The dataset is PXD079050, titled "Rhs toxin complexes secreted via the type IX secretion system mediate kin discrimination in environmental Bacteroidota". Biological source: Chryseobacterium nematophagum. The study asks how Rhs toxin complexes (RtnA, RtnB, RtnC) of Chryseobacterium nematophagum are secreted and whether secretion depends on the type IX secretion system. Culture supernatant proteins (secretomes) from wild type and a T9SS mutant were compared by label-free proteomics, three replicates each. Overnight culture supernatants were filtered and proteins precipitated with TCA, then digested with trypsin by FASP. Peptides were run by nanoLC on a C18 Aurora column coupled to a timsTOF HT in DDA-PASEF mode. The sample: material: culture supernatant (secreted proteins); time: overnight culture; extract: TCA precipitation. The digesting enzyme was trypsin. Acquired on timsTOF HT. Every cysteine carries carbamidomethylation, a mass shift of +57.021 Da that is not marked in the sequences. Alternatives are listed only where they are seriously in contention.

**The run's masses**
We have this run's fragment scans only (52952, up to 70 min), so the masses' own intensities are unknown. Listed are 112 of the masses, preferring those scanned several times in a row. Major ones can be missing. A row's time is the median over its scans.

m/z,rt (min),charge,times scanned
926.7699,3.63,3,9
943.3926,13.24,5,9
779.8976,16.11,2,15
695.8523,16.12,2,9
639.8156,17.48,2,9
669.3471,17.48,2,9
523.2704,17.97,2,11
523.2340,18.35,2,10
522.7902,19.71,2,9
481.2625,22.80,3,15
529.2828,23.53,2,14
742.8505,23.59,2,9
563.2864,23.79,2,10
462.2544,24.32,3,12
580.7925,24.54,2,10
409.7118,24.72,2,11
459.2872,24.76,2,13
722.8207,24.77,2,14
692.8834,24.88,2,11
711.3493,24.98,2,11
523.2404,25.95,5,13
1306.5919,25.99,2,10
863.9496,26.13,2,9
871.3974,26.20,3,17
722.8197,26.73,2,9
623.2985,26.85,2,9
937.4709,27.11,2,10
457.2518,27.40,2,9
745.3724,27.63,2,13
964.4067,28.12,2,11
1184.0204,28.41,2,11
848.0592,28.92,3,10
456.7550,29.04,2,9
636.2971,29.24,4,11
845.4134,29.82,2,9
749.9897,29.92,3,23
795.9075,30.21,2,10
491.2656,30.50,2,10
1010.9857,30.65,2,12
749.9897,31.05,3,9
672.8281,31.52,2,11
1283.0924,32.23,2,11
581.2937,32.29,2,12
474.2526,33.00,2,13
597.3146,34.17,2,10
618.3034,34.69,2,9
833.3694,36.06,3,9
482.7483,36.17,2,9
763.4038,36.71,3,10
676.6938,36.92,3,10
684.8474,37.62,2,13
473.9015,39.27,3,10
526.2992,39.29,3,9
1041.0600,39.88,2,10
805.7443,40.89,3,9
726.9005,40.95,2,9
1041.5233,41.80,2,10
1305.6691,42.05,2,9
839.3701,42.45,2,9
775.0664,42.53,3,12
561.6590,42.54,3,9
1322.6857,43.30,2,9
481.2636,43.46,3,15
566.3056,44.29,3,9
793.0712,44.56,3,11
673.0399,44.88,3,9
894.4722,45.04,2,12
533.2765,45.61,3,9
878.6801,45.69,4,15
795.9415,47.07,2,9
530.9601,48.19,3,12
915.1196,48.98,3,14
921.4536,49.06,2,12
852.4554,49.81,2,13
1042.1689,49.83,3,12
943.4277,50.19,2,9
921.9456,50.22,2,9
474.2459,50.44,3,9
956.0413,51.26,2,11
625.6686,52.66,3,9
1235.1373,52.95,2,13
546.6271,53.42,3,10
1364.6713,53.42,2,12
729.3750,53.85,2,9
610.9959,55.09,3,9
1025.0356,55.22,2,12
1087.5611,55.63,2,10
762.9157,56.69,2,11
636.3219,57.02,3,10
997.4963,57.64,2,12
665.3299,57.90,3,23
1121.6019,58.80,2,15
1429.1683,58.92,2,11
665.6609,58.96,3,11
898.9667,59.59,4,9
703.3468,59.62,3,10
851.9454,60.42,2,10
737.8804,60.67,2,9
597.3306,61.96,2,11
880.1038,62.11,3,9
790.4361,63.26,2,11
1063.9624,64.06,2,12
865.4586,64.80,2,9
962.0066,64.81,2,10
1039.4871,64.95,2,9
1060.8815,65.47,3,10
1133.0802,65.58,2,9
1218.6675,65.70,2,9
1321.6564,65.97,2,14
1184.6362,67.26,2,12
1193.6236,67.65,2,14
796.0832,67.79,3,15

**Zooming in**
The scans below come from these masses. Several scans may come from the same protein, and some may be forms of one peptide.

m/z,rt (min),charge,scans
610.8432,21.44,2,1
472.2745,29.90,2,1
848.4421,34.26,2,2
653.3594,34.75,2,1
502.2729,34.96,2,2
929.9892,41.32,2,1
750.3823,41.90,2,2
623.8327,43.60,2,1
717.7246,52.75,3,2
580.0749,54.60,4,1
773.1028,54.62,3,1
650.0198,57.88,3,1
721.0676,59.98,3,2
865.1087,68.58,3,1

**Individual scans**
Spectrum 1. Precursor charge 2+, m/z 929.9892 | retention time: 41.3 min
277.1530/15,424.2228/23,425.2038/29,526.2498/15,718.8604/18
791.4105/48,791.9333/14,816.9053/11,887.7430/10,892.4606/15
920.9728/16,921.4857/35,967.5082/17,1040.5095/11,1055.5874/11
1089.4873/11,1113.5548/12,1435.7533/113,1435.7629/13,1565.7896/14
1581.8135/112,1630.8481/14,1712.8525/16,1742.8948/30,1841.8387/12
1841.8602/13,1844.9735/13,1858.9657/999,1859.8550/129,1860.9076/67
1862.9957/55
Peaks accounted for:
ion	m/z
y3 +YDK	425.2038
y4 +T	526.2498
y8	967.5082
y12	1435.7533
b2 +LY	277.1530
b3 +F	424.2228
b7	892.4606
b14	1712.8525
y13-NH3	1565.7896
p-H2O(2+)	920.9728
p	1858.9657
Call: LYFPNKESLQLTYDK, 90%

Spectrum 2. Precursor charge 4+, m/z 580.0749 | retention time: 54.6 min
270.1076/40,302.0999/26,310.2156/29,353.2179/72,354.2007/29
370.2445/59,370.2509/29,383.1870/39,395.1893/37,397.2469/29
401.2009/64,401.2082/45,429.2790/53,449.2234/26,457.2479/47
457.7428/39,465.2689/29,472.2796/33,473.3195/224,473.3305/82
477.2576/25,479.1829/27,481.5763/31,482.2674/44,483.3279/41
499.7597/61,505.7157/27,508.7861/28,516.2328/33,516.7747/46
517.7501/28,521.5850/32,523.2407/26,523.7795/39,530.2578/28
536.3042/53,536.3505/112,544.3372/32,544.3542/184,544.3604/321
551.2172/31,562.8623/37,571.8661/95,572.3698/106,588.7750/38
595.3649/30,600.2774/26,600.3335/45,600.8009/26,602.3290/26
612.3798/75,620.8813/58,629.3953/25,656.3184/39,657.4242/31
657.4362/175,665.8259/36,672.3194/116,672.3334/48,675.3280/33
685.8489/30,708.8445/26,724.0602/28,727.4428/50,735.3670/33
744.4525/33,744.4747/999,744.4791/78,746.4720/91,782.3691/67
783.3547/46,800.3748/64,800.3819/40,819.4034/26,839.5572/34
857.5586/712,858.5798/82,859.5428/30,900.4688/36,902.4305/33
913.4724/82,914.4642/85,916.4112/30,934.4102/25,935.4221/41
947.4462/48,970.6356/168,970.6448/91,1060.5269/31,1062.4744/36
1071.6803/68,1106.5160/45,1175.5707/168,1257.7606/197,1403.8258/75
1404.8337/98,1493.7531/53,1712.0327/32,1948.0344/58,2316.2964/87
Peaks accounted for:
ion	m/z
y4	473.3195
y5 +A	544.3542
y6 +L	657.4362
y7 +S	744.4747
y8 +L	857.5586
y8(2+)	429.2790
y9 +I	970.6448
y10 +T	1071.6803
y10(2+)	536.3505
y11(2+) +A	571.8661
y12 +D	1257.7606
y13 +F	1404.8337
y18	1948.0344
b3 +LQK	370.2445
b4 +L	483.3279
b5 +E	612.3798
b8 +EGD	913.4724
b9 +F	1060.5269
b10 +D	1175.5707
y7-NH3	727.4428
y8-H2O	839.5572
y11-H2O(2+)	562.8623
b3-NH3	353.2179
b17-NH3(2+)	914.4642
int EGD	302.0999
int DATI	401.2009
y11(2+) isotope	572.3698
Call: LQKLEEGDFDATILSLAGIKR, 99%

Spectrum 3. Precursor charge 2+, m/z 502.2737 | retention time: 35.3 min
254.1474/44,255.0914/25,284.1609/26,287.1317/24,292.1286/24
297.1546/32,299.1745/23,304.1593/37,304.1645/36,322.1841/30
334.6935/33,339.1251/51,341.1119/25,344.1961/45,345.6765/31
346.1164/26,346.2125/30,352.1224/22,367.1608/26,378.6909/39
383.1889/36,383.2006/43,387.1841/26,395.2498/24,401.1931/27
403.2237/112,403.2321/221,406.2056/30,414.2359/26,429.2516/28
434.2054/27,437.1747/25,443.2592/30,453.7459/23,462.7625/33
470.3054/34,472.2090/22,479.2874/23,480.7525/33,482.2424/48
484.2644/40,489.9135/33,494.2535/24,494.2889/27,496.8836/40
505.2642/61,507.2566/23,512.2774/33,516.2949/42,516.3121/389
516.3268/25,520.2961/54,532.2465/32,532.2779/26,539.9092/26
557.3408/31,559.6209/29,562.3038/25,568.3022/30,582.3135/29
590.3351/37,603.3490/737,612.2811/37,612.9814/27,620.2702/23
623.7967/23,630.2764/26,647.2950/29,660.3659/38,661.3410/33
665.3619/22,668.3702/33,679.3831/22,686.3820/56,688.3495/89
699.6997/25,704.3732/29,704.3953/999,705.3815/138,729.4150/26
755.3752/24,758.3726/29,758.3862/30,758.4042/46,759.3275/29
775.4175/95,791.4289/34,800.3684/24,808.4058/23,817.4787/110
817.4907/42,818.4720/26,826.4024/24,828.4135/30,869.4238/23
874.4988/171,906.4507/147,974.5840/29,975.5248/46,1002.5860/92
Peaks accounted for:
ion	m/z
y2 +ER	304.1593
y3 +V	403.2321
y4 +L	516.3121
y5 +S	603.3490
y6 +T	704.3953
y7 +I	817.4787
y8 +G	874.4988
y2-NH3	287.1317
y6-H2O	686.3820
b4-H2O	383.1889
Call: EGITSLVER, 99%

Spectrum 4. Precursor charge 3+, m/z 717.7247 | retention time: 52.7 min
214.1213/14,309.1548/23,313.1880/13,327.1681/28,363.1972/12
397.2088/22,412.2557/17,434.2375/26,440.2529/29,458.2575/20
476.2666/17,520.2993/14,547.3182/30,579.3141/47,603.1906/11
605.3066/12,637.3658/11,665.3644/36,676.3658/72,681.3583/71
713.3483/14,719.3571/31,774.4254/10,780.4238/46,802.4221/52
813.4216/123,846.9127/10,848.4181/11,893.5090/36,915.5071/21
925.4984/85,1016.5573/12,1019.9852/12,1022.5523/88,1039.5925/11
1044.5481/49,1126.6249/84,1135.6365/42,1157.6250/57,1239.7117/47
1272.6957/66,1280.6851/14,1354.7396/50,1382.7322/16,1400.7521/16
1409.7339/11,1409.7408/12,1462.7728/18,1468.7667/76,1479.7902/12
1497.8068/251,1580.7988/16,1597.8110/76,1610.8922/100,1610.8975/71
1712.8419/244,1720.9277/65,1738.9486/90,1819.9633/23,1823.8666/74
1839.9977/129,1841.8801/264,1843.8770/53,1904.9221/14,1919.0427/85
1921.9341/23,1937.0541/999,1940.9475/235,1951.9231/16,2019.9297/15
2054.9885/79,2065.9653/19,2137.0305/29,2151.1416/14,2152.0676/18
Peaks accounted for:
ion	m/z
y5	681.3583
y6 +V	780.4238
y7 +L	893.5090
y8 +E	1022.5523
y9 +I	1135.6365
y10 +H	1272.6957
y11 +Q	1400.7521
y12 +P	1497.8068
y13 +L	1610.8922
y14 +Q	1738.9486
y15 +T	1839.9977
y16 +P	1937.0541
y11-H2O	1382.7322
y12-H2O	1479.7902
y14-H2O	1720.9277
y16-H2O	1919.0427
p	2151.1416
int PTQ-H2O	309.1548
int PTQ	327.1681
int PTQL	440.2529
int PQHIE	605.3066
int PTQLPQ	665.3644
Call: DVPTQLPQHIELVTYLER, 99%

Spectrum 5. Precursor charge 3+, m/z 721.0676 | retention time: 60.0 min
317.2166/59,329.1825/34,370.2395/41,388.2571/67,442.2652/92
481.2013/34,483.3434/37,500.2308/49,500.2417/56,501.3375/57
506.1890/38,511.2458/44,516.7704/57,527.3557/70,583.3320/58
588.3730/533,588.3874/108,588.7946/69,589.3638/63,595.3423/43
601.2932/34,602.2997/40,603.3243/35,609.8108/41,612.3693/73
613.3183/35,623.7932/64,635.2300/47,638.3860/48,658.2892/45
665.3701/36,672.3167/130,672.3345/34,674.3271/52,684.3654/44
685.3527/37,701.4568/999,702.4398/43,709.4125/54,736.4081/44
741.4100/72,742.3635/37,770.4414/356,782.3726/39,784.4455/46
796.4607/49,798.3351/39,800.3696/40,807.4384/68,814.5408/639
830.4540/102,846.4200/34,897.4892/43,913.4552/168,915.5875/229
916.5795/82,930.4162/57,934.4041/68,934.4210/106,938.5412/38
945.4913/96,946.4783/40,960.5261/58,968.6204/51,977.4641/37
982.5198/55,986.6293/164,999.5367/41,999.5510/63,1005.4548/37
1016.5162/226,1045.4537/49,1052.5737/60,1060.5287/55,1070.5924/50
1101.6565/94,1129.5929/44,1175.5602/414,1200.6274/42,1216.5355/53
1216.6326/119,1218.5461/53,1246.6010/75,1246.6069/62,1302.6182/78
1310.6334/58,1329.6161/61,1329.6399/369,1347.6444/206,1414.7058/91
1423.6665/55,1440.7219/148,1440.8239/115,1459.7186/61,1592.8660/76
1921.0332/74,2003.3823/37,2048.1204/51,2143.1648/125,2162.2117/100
Relative to scan 2, this peptide measures about 156.09 Da lighter. Recurring here: scan 2's b3, b5, b8, b9 and b10. Moved by the same mass: scan 2's y5 to 388.2571 (y4 here), y6 to 501.3375 (y5 here), y7 to 588.3730 (y6 here), y8 to 701.4568 (y7 here), y9 to 814.5408 (y8 here).
Peaks accounted for:
ion	m/z
y3 +GIK	317.2166
y4 +A	388.2571
y5 +L	501.3375
y6 +S	588.3730
y7 +L	701.4568
y8 +I	814.5408
y9 +T	915.5875
y10 +A	986.6293
y11 +D	1101.6565
y18(2+)	960.5261
y19 +Q	2048.1204
b3 +LQK	370.2395
b5 +LE	612.3693
b6 +E	741.4100
b8 +GD	913.4552
b9 +F	1060.5287
b10 +D	1175.5602
b11 +A	1246.6010
b11(2+)	623.7932
b12 +T	1347.6444
b12(2+)	674.3271
y10-H2O	968.6204
b5-NH3	595.3423
b12-H2O	1329.6399
b19-NH3(2+)	999.5367
int SLAG	329.1825
Call: LQKLEEGDFDATILSLAGIK, 99%

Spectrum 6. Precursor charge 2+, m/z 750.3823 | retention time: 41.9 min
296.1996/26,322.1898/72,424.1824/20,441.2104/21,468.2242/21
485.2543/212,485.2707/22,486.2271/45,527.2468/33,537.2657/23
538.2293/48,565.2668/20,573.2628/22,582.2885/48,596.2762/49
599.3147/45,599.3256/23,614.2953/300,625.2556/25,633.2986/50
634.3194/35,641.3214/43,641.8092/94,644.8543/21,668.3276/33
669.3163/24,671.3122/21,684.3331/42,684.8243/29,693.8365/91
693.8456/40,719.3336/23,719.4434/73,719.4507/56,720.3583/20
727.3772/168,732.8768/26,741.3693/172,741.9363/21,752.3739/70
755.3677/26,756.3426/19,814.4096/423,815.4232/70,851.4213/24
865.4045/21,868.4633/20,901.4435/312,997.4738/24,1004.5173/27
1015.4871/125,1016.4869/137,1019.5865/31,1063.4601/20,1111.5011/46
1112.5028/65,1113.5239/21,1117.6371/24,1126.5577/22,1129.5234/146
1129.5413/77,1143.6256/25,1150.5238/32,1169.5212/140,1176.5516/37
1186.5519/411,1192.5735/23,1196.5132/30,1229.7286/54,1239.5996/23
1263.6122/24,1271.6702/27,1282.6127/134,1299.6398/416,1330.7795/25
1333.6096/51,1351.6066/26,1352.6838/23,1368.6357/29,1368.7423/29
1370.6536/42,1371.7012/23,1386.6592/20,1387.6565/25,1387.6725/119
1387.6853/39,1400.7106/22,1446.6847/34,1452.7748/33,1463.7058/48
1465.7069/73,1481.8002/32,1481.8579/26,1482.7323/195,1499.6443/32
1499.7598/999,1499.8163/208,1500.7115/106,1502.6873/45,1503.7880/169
Peaks accounted for:
ion	m/z
y2 +FR	322.1898
y3 +Y	485.2543
y4 +E	614.2953
y5 +I	727.3772
y6 +S	814.4096
y7 +S	901.4435
y9 +NN	1129.5234
y9(2+)	565.2668
y10 +G	1186.5519
y11 +L	1299.6398
y12 +S	1386.6592
y12(2+)	693.8365
b5	485.2707
b6 +N	599.3147
y3-NH3	468.2242
y4-H2O	596.2762
y8-H2O	997.4738
y9-H2O	1111.5011
y9-NH3	1112.5028
y10-NH3	1169.5212
y11-NH3	1282.6127
y11-H2O(2+)	641.3214
y11-NH3(2+)	641.8092
y12-H2O	1368.6357
y12-H2O(2+)	684.8243
b3-H2O	296.1996
b6-NH3	582.2885
b7-H2O	668.3276
b7-NH3	669.3163
b8-H2O	755.3677
b8-NH3	756.3426
b9-H2O	868.4633
p-H2O(2+)	741.3693
y12 isotope	1387.6565
Call: ISLGNNSSIEYFR, 99%

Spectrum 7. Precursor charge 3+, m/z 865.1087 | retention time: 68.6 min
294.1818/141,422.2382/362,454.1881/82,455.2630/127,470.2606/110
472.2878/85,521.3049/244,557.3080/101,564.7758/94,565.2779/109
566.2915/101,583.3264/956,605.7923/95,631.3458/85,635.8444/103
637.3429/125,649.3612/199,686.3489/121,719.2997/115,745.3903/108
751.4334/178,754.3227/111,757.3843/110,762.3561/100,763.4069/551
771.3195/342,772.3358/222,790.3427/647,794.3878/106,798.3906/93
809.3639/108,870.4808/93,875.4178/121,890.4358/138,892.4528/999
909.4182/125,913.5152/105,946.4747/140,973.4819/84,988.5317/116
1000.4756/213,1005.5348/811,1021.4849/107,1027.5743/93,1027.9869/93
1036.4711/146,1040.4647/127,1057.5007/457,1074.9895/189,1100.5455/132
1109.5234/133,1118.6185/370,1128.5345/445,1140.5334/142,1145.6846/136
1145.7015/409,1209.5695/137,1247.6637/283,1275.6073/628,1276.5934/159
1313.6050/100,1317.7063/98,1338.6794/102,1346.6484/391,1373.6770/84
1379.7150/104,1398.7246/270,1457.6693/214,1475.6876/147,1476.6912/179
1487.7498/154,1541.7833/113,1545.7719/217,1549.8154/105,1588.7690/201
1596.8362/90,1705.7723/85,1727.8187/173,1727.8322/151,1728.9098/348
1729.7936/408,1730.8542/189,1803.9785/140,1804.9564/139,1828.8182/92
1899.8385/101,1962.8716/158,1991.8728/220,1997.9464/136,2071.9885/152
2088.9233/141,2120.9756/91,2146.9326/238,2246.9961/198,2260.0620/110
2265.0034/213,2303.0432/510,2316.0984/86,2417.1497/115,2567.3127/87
Peaks accounted for:
ion	m/z
y2 +FK	294.1818
y3 +Q	422.2382
y4 +V	521.3049
y5 +Q	649.3612
y6 +N	763.4069
y7 +E	892.4528
y8 +I	1005.5348
y9 +I	1118.6185
y10 +E	1247.6637
y16	1803.9785
y18(2+) +TA	988.5317
b7	719.2997
b8 +A	790.3427
b10 +PI	1000.4756
b11 +G	1057.5007
b12 +A	1128.5345
b13 +F	1275.6073
b14 +A	1346.6484
b15 +E	1475.6876
b16 +I	1588.7690
y7-NH3	875.4178
b8-H2O	772.3358
b15-H2O	1457.6693
a12	1100.5455
int IIEN	470.2606
int PIGAFA	557.3080
b15 isotope	1476.6912
Call: TLEGGCTAPIGAFAEIIENQVQFK, 99%

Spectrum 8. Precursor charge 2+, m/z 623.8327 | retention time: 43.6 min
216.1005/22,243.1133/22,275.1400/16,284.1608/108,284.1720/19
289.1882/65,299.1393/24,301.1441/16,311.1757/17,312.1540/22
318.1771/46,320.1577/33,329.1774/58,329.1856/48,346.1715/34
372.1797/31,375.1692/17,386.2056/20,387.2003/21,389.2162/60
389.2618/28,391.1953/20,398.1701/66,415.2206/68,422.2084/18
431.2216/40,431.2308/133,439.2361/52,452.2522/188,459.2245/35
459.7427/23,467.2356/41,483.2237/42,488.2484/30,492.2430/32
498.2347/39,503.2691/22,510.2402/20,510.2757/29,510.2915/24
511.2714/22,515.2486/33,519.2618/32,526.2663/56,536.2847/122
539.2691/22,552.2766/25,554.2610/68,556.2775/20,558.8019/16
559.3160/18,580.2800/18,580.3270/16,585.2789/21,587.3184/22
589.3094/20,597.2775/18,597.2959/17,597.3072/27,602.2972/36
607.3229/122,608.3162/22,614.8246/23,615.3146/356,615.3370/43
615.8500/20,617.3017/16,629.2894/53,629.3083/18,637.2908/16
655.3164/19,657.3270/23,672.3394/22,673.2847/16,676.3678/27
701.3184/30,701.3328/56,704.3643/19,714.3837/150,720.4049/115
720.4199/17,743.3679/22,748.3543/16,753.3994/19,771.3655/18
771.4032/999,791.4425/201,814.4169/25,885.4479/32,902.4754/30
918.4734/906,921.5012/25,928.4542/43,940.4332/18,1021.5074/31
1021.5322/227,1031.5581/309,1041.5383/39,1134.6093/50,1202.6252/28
Peaks accounted for:
ion	m/z
y3 +AAK	289.1882
y4 +Y	452.2522
y5 +Y	615.3146
y6 +V	714.3837
y7 +G	771.4032
y7(2+)	386.2056
y8 +F	918.4734
y8(2+)	459.7427
y9 +L	1031.5581
b2 +TN	216.1005
b3 +L	329.1856
b3-H2O	311.1757
b3-NH3	312.1540
b4-NH3	459.2245
p-H2O(2+)	614.8246
int YYA	398.1701
int GVYY	483.2237
Call: TNLFGVYYAAK, 99%
Another precursor seems to contribute: ILTEALAFANGK [z=2] - y3 318.1771, y4 389.2162, y5 536.2847, y6 607.3229, y7 720.4049, y8 791.4425, y10 1021.5322

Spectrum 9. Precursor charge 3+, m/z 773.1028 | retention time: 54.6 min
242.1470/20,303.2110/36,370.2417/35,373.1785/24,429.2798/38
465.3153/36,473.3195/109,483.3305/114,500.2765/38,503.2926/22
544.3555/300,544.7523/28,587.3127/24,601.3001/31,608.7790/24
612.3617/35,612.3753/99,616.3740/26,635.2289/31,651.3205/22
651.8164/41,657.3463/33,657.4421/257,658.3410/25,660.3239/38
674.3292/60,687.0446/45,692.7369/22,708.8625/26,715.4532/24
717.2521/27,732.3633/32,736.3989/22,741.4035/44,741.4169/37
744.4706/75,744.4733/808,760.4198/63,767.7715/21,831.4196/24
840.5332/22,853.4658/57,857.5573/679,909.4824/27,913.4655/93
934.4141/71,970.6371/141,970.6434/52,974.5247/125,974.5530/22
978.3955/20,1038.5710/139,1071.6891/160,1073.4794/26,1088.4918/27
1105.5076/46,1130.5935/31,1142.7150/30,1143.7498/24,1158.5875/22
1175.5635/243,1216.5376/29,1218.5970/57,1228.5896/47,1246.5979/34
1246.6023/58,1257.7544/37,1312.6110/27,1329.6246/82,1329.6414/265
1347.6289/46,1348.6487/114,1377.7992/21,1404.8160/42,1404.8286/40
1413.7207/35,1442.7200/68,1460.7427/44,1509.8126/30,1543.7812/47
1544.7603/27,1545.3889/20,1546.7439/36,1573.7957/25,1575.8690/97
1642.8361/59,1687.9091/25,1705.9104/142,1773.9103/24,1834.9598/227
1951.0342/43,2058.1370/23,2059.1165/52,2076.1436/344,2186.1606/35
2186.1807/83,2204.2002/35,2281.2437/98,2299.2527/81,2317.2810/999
Same neutral mass as scan 2, in a different charge state and at about the same time. The peaks in common include that scan's y6, y7, y8, y8(2+), y9, y10, y12 and y13.
Peaks accounted for:
ion	m/z
y2 +KR	303.2110
y4 +GI	473.3195
y5 +A	544.3555
y6 +L	657.4421
y7 +S	744.4733
y8 +L	857.5573
y8(2+)	429.2798
y9 +I	970.6434
y10 +T	1071.6891
y11 +A	1142.7150
y12 +D	1257.7544
y13 +F	1404.8160
y14(2+) +D	760.4198
y16 +EG	1705.9104
y16(2+)	853.4658
y17 +E	1834.9598
y18(2+) +L	974.5247
y19 +K	2076.1436
y19(2+)	1038.5710
y20 +Q	2204.2002
b2 +LQ	242.1470
b3 +K	370.2417
b4 +L	483.3305
b5 +E	612.3753
b6 +E	741.4169
b8 +GD	913.4655
b10 +FD	1175.5635
b11 +A	1246.5979
b12 +T	1347.6289
b12(2+)	674.3292
b13 +I	1460.7427
b14 +L	1573.7957
b16 +SL	1773.9103
y8-NH3	840.5332
y16-H2O	1687.9091
y17-NH3(2+)	909.4824
y19-H2O	2058.1370
y19-NH3	2059.1165
y20-H2O	2186.1807
b4-H2O	465.3153
b11-H2O	1228.5896
b12-H2O	1329.6246
b13-H2O	1442.7200
b15-H2O	1642.8361
a11	1218.5970
p	2317.2810
Call: LQKLEEGDFDATILSLAGIKR, 99%

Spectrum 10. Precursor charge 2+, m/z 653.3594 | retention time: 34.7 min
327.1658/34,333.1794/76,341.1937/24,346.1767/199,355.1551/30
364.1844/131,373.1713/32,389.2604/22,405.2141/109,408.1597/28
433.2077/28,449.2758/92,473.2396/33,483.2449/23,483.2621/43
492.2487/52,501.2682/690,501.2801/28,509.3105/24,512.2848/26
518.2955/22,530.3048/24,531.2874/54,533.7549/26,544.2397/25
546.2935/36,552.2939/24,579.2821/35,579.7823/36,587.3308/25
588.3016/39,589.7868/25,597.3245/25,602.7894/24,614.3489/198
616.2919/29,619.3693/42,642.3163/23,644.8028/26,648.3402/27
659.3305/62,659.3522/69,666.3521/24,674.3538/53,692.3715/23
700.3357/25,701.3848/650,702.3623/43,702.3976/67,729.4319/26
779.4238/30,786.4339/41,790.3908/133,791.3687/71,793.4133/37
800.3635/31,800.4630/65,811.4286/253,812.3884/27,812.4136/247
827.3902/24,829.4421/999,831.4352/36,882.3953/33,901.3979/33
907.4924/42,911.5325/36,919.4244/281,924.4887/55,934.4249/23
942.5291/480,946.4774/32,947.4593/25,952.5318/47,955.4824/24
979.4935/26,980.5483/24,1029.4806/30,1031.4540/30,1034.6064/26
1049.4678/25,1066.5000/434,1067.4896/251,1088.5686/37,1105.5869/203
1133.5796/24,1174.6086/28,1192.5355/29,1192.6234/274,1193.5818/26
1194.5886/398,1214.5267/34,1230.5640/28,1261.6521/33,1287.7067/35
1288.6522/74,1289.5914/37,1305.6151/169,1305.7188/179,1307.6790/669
Peaks accounted for:
ion	m/z
y3 +GEK	333.1794
y5 +PA	501.2682
y6 +L	614.3489
y7 +S	701.3848
y8 +Q	829.4421
y9 +I	942.5291
y10 +Y	1105.5869
y11 +S	1192.6234
b3 +ISY	364.1844
b6 +IQS	692.3715
y5-H2O	483.2621
y6-NH3	597.3245
y8-H2O	811.4286
y8-NH3	812.4136
y10-NH3	1088.5686
y11-H2O	1174.6086
b3-H2O	346.1767
b5-NH3	588.3016
b6-H2O	674.3538
int YIQ	405.2141
int SYIQ	492.2487
Call: ISYIQSLPAGEK, 99%
Another precursor seems to contribute: IKFEMEQNLR [z=2] - b4 518.2955, y4 530.3048, y5 659.3522, y6 790.3908, y8 1066.5000, y9 1194.5886

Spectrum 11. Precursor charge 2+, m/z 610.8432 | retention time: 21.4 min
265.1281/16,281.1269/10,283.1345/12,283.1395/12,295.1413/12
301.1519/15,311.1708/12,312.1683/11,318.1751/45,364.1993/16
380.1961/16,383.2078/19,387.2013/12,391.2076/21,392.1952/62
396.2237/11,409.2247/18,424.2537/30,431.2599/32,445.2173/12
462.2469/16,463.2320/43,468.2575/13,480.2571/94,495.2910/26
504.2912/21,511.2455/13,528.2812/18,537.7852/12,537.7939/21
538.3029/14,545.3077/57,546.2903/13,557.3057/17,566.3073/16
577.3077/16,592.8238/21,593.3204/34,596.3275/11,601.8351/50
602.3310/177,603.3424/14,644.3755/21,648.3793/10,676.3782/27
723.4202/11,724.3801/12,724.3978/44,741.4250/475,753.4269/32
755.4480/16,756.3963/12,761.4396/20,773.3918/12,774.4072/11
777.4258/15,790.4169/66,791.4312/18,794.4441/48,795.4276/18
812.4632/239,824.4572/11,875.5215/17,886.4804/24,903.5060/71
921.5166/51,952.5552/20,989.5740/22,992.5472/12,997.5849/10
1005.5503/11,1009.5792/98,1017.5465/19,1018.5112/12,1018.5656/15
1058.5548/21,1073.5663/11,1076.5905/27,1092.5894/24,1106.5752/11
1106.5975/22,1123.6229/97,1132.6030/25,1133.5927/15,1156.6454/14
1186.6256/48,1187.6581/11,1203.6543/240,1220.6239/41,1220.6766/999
Peaks accounted for: -
Call: no confident match

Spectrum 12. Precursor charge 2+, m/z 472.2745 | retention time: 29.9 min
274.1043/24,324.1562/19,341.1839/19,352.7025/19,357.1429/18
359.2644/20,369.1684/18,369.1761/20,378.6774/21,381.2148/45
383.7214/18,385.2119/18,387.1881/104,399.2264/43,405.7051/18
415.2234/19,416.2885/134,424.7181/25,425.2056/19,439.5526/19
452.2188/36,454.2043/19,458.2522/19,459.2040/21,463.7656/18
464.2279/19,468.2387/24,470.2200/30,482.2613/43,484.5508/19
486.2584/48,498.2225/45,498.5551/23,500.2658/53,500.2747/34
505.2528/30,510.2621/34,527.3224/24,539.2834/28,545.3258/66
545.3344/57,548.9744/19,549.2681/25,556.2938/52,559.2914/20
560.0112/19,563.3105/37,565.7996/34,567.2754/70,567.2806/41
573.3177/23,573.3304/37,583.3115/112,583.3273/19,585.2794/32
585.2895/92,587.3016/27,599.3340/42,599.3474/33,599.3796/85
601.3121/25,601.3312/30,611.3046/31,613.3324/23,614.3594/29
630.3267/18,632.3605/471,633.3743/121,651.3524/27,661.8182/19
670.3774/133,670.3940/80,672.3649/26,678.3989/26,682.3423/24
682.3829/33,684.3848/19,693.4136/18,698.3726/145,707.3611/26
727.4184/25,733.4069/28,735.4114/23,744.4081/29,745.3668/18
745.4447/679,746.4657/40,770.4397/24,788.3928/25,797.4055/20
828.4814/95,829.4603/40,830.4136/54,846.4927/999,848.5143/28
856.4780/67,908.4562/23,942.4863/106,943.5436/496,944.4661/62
Peaks accounted for:
ion	m/z
y3 +IVK	359.2644
y4 +G	416.2885
y5 +E	545.3258
y6 +S	632.3605
y7 +I	745.4447
y8 +T	846.4927
b4	399.2264
b6 +EG	585.2895
b7 +I	698.3726
y5-H2O	527.3224
y8-H2O	828.4814
y8-NH3	829.4603
b4-H2O	381.2148
b5-H2O	510.2621
b6-H2O	567.2754
a7	670.3774
p-NH3(2+)	463.7656
p	943.5436
int SEG	274.1043
int ISEG	387.1881
Call: PTISEGIVK, 99%

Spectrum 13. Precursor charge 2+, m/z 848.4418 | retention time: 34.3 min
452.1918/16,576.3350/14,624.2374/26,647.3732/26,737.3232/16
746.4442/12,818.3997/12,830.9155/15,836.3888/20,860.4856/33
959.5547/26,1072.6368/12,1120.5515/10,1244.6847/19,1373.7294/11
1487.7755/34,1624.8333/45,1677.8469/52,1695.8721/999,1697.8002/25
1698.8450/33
Peaks accounted for:
ion	m/z
y6	576.3350
y7 +A	647.3732
y8 +V	746.4442
y9 +N	860.4856
y10 +V	959.5547
y11 +I	1072.6368
y13 +GD	1244.6847
y14 +E	1373.7294
y15 +N	1487.7755
y16 +H	1624.8333
b4	452.1918
b6 +GD	624.2374
b7 +I	737.3232
b8 +V	836.3888
b11 +NVA	1120.5515
p	1695.8721
Call: AHNEGDIVNVASTAGLK, 99%

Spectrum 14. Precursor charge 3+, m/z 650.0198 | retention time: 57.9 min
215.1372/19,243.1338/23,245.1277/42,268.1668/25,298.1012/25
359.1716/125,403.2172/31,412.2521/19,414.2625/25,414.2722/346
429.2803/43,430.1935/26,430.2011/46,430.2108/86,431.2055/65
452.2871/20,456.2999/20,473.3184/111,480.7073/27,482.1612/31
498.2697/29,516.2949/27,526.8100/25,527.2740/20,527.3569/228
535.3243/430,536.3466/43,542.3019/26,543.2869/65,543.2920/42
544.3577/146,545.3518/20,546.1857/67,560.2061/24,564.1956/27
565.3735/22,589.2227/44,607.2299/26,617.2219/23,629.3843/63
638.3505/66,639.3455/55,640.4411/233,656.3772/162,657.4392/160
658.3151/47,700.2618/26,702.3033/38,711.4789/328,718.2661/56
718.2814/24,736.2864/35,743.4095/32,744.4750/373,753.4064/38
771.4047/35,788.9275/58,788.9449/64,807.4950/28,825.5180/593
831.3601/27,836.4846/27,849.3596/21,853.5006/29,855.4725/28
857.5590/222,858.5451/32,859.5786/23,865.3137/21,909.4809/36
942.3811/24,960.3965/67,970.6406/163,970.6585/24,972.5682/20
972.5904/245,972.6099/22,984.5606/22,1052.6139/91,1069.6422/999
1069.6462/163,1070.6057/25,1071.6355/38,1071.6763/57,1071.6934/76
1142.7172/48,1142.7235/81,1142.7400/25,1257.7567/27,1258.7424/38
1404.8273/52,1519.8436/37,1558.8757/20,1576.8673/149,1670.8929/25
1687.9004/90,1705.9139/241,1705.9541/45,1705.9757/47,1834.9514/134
Compared with scan 2, this peptide measures about 369.23 Da lighter. The peaks in common include scan 2's y7, y8, y8(2+), y9, y10, y10(2+), y12 and y13.
Peaks accounted for:
ion	m/z
y4	473.3184
y5 +A	544.3577
y6 +L	657.4392
y7 +S	744.4750
y8 +L	857.5590
y8(2+)	429.2803
y9 +I	970.6406
y10 +T	1071.6934
y10(2+)	536.3466
y11 +A	1142.7235
y12 +D	1257.7567
y12(2+)	629.3843
y13 +F	1404.8273
y14 +D	1519.8436
y15 +G	1576.8673
y15(2+)	788.9449
y16 +E	1705.9139
y17 +E	1834.9514
b2 +LE	243.1338
y4-NH3	456.2999
y15-H2O	1558.8757
y16-H2O	1687.9004
y17-NH3(2+)	909.4809
b9-H2O	960.3965
a2	215.1372
Call: LEEGDFDATILSLAGIKR, 99%
Another precursor seems to contribute: DLPFNAILPVAK [z=2] - y4 414.2722, y5 527.3569, y6 640.4411, b6 658.3151, y7 711.4789, b7 771.4047, y8 825.5180, y9 972.5904, y10 1069.6422

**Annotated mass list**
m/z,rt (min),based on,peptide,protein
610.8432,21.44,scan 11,unlabelled,-
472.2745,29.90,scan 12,PTISEGIVK,Uncharacterized protein (A0A3M7LFU8)
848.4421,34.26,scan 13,AHNEGDIVNVASTAGLK,3-ketoacyl-ACP reductase (A0A3M7L9Z1)
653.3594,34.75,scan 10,ISYIQSLPAGEK,Uncharacterized protein (A0A3M7LFU8)
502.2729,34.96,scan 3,EGITSLVER,3-ketoacyl-ACP reductase (A0A3M7L9Z1)
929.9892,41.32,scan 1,LYFPNKESLQLTYDK,Uncharacterized protein (A0A3M7LFU8)
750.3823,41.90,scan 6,ISLGNNSSIEYFR,Uncharacterized protein (A0A3M7LFU8)
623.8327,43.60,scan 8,TNLFGVYYAAK,3-ketoacyl-ACP reductase (A0A3M7L9Z1)
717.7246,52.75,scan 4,DVPTQLPQHIELVTYLER,hemC
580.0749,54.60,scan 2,LQKLEEGDFDATILSLAGIKR,hemC
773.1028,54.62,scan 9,LQKLEEGDFDATILSLAGIKR,hemC
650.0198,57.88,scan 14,LEEGDFDATILSLAGIKR,hemC
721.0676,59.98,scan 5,LQKLEEGDFDATILSLAGIK,hemC
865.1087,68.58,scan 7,TLEGGCTAPIGAFAEIIENQVQFK,hemC

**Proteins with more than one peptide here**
- Scans 1, 6, 10 and 12: 4 peptides of Uncharacterized protein (D1632_04400, A0A3M7LFU8). These scans cover residues 34-42, 46-60 and 200-224 of its 563 residues.
- Scans 2, 4, 5, 7, 9 and 14: 5 peptides of Porphobilinogen deaminase (hemC, A0A3M7LFG6). These scans cover residues 80-97, 151-171 and 229-252 of its 302 residues.
- Scans 3, 8 and 13: 3 peptides of 3-ketoacyl-ACP reductase (D1632_14825, A0A3M7L9Z1). These scans cover residues 71-79, 112-122 and 130-146 of its 237 residues.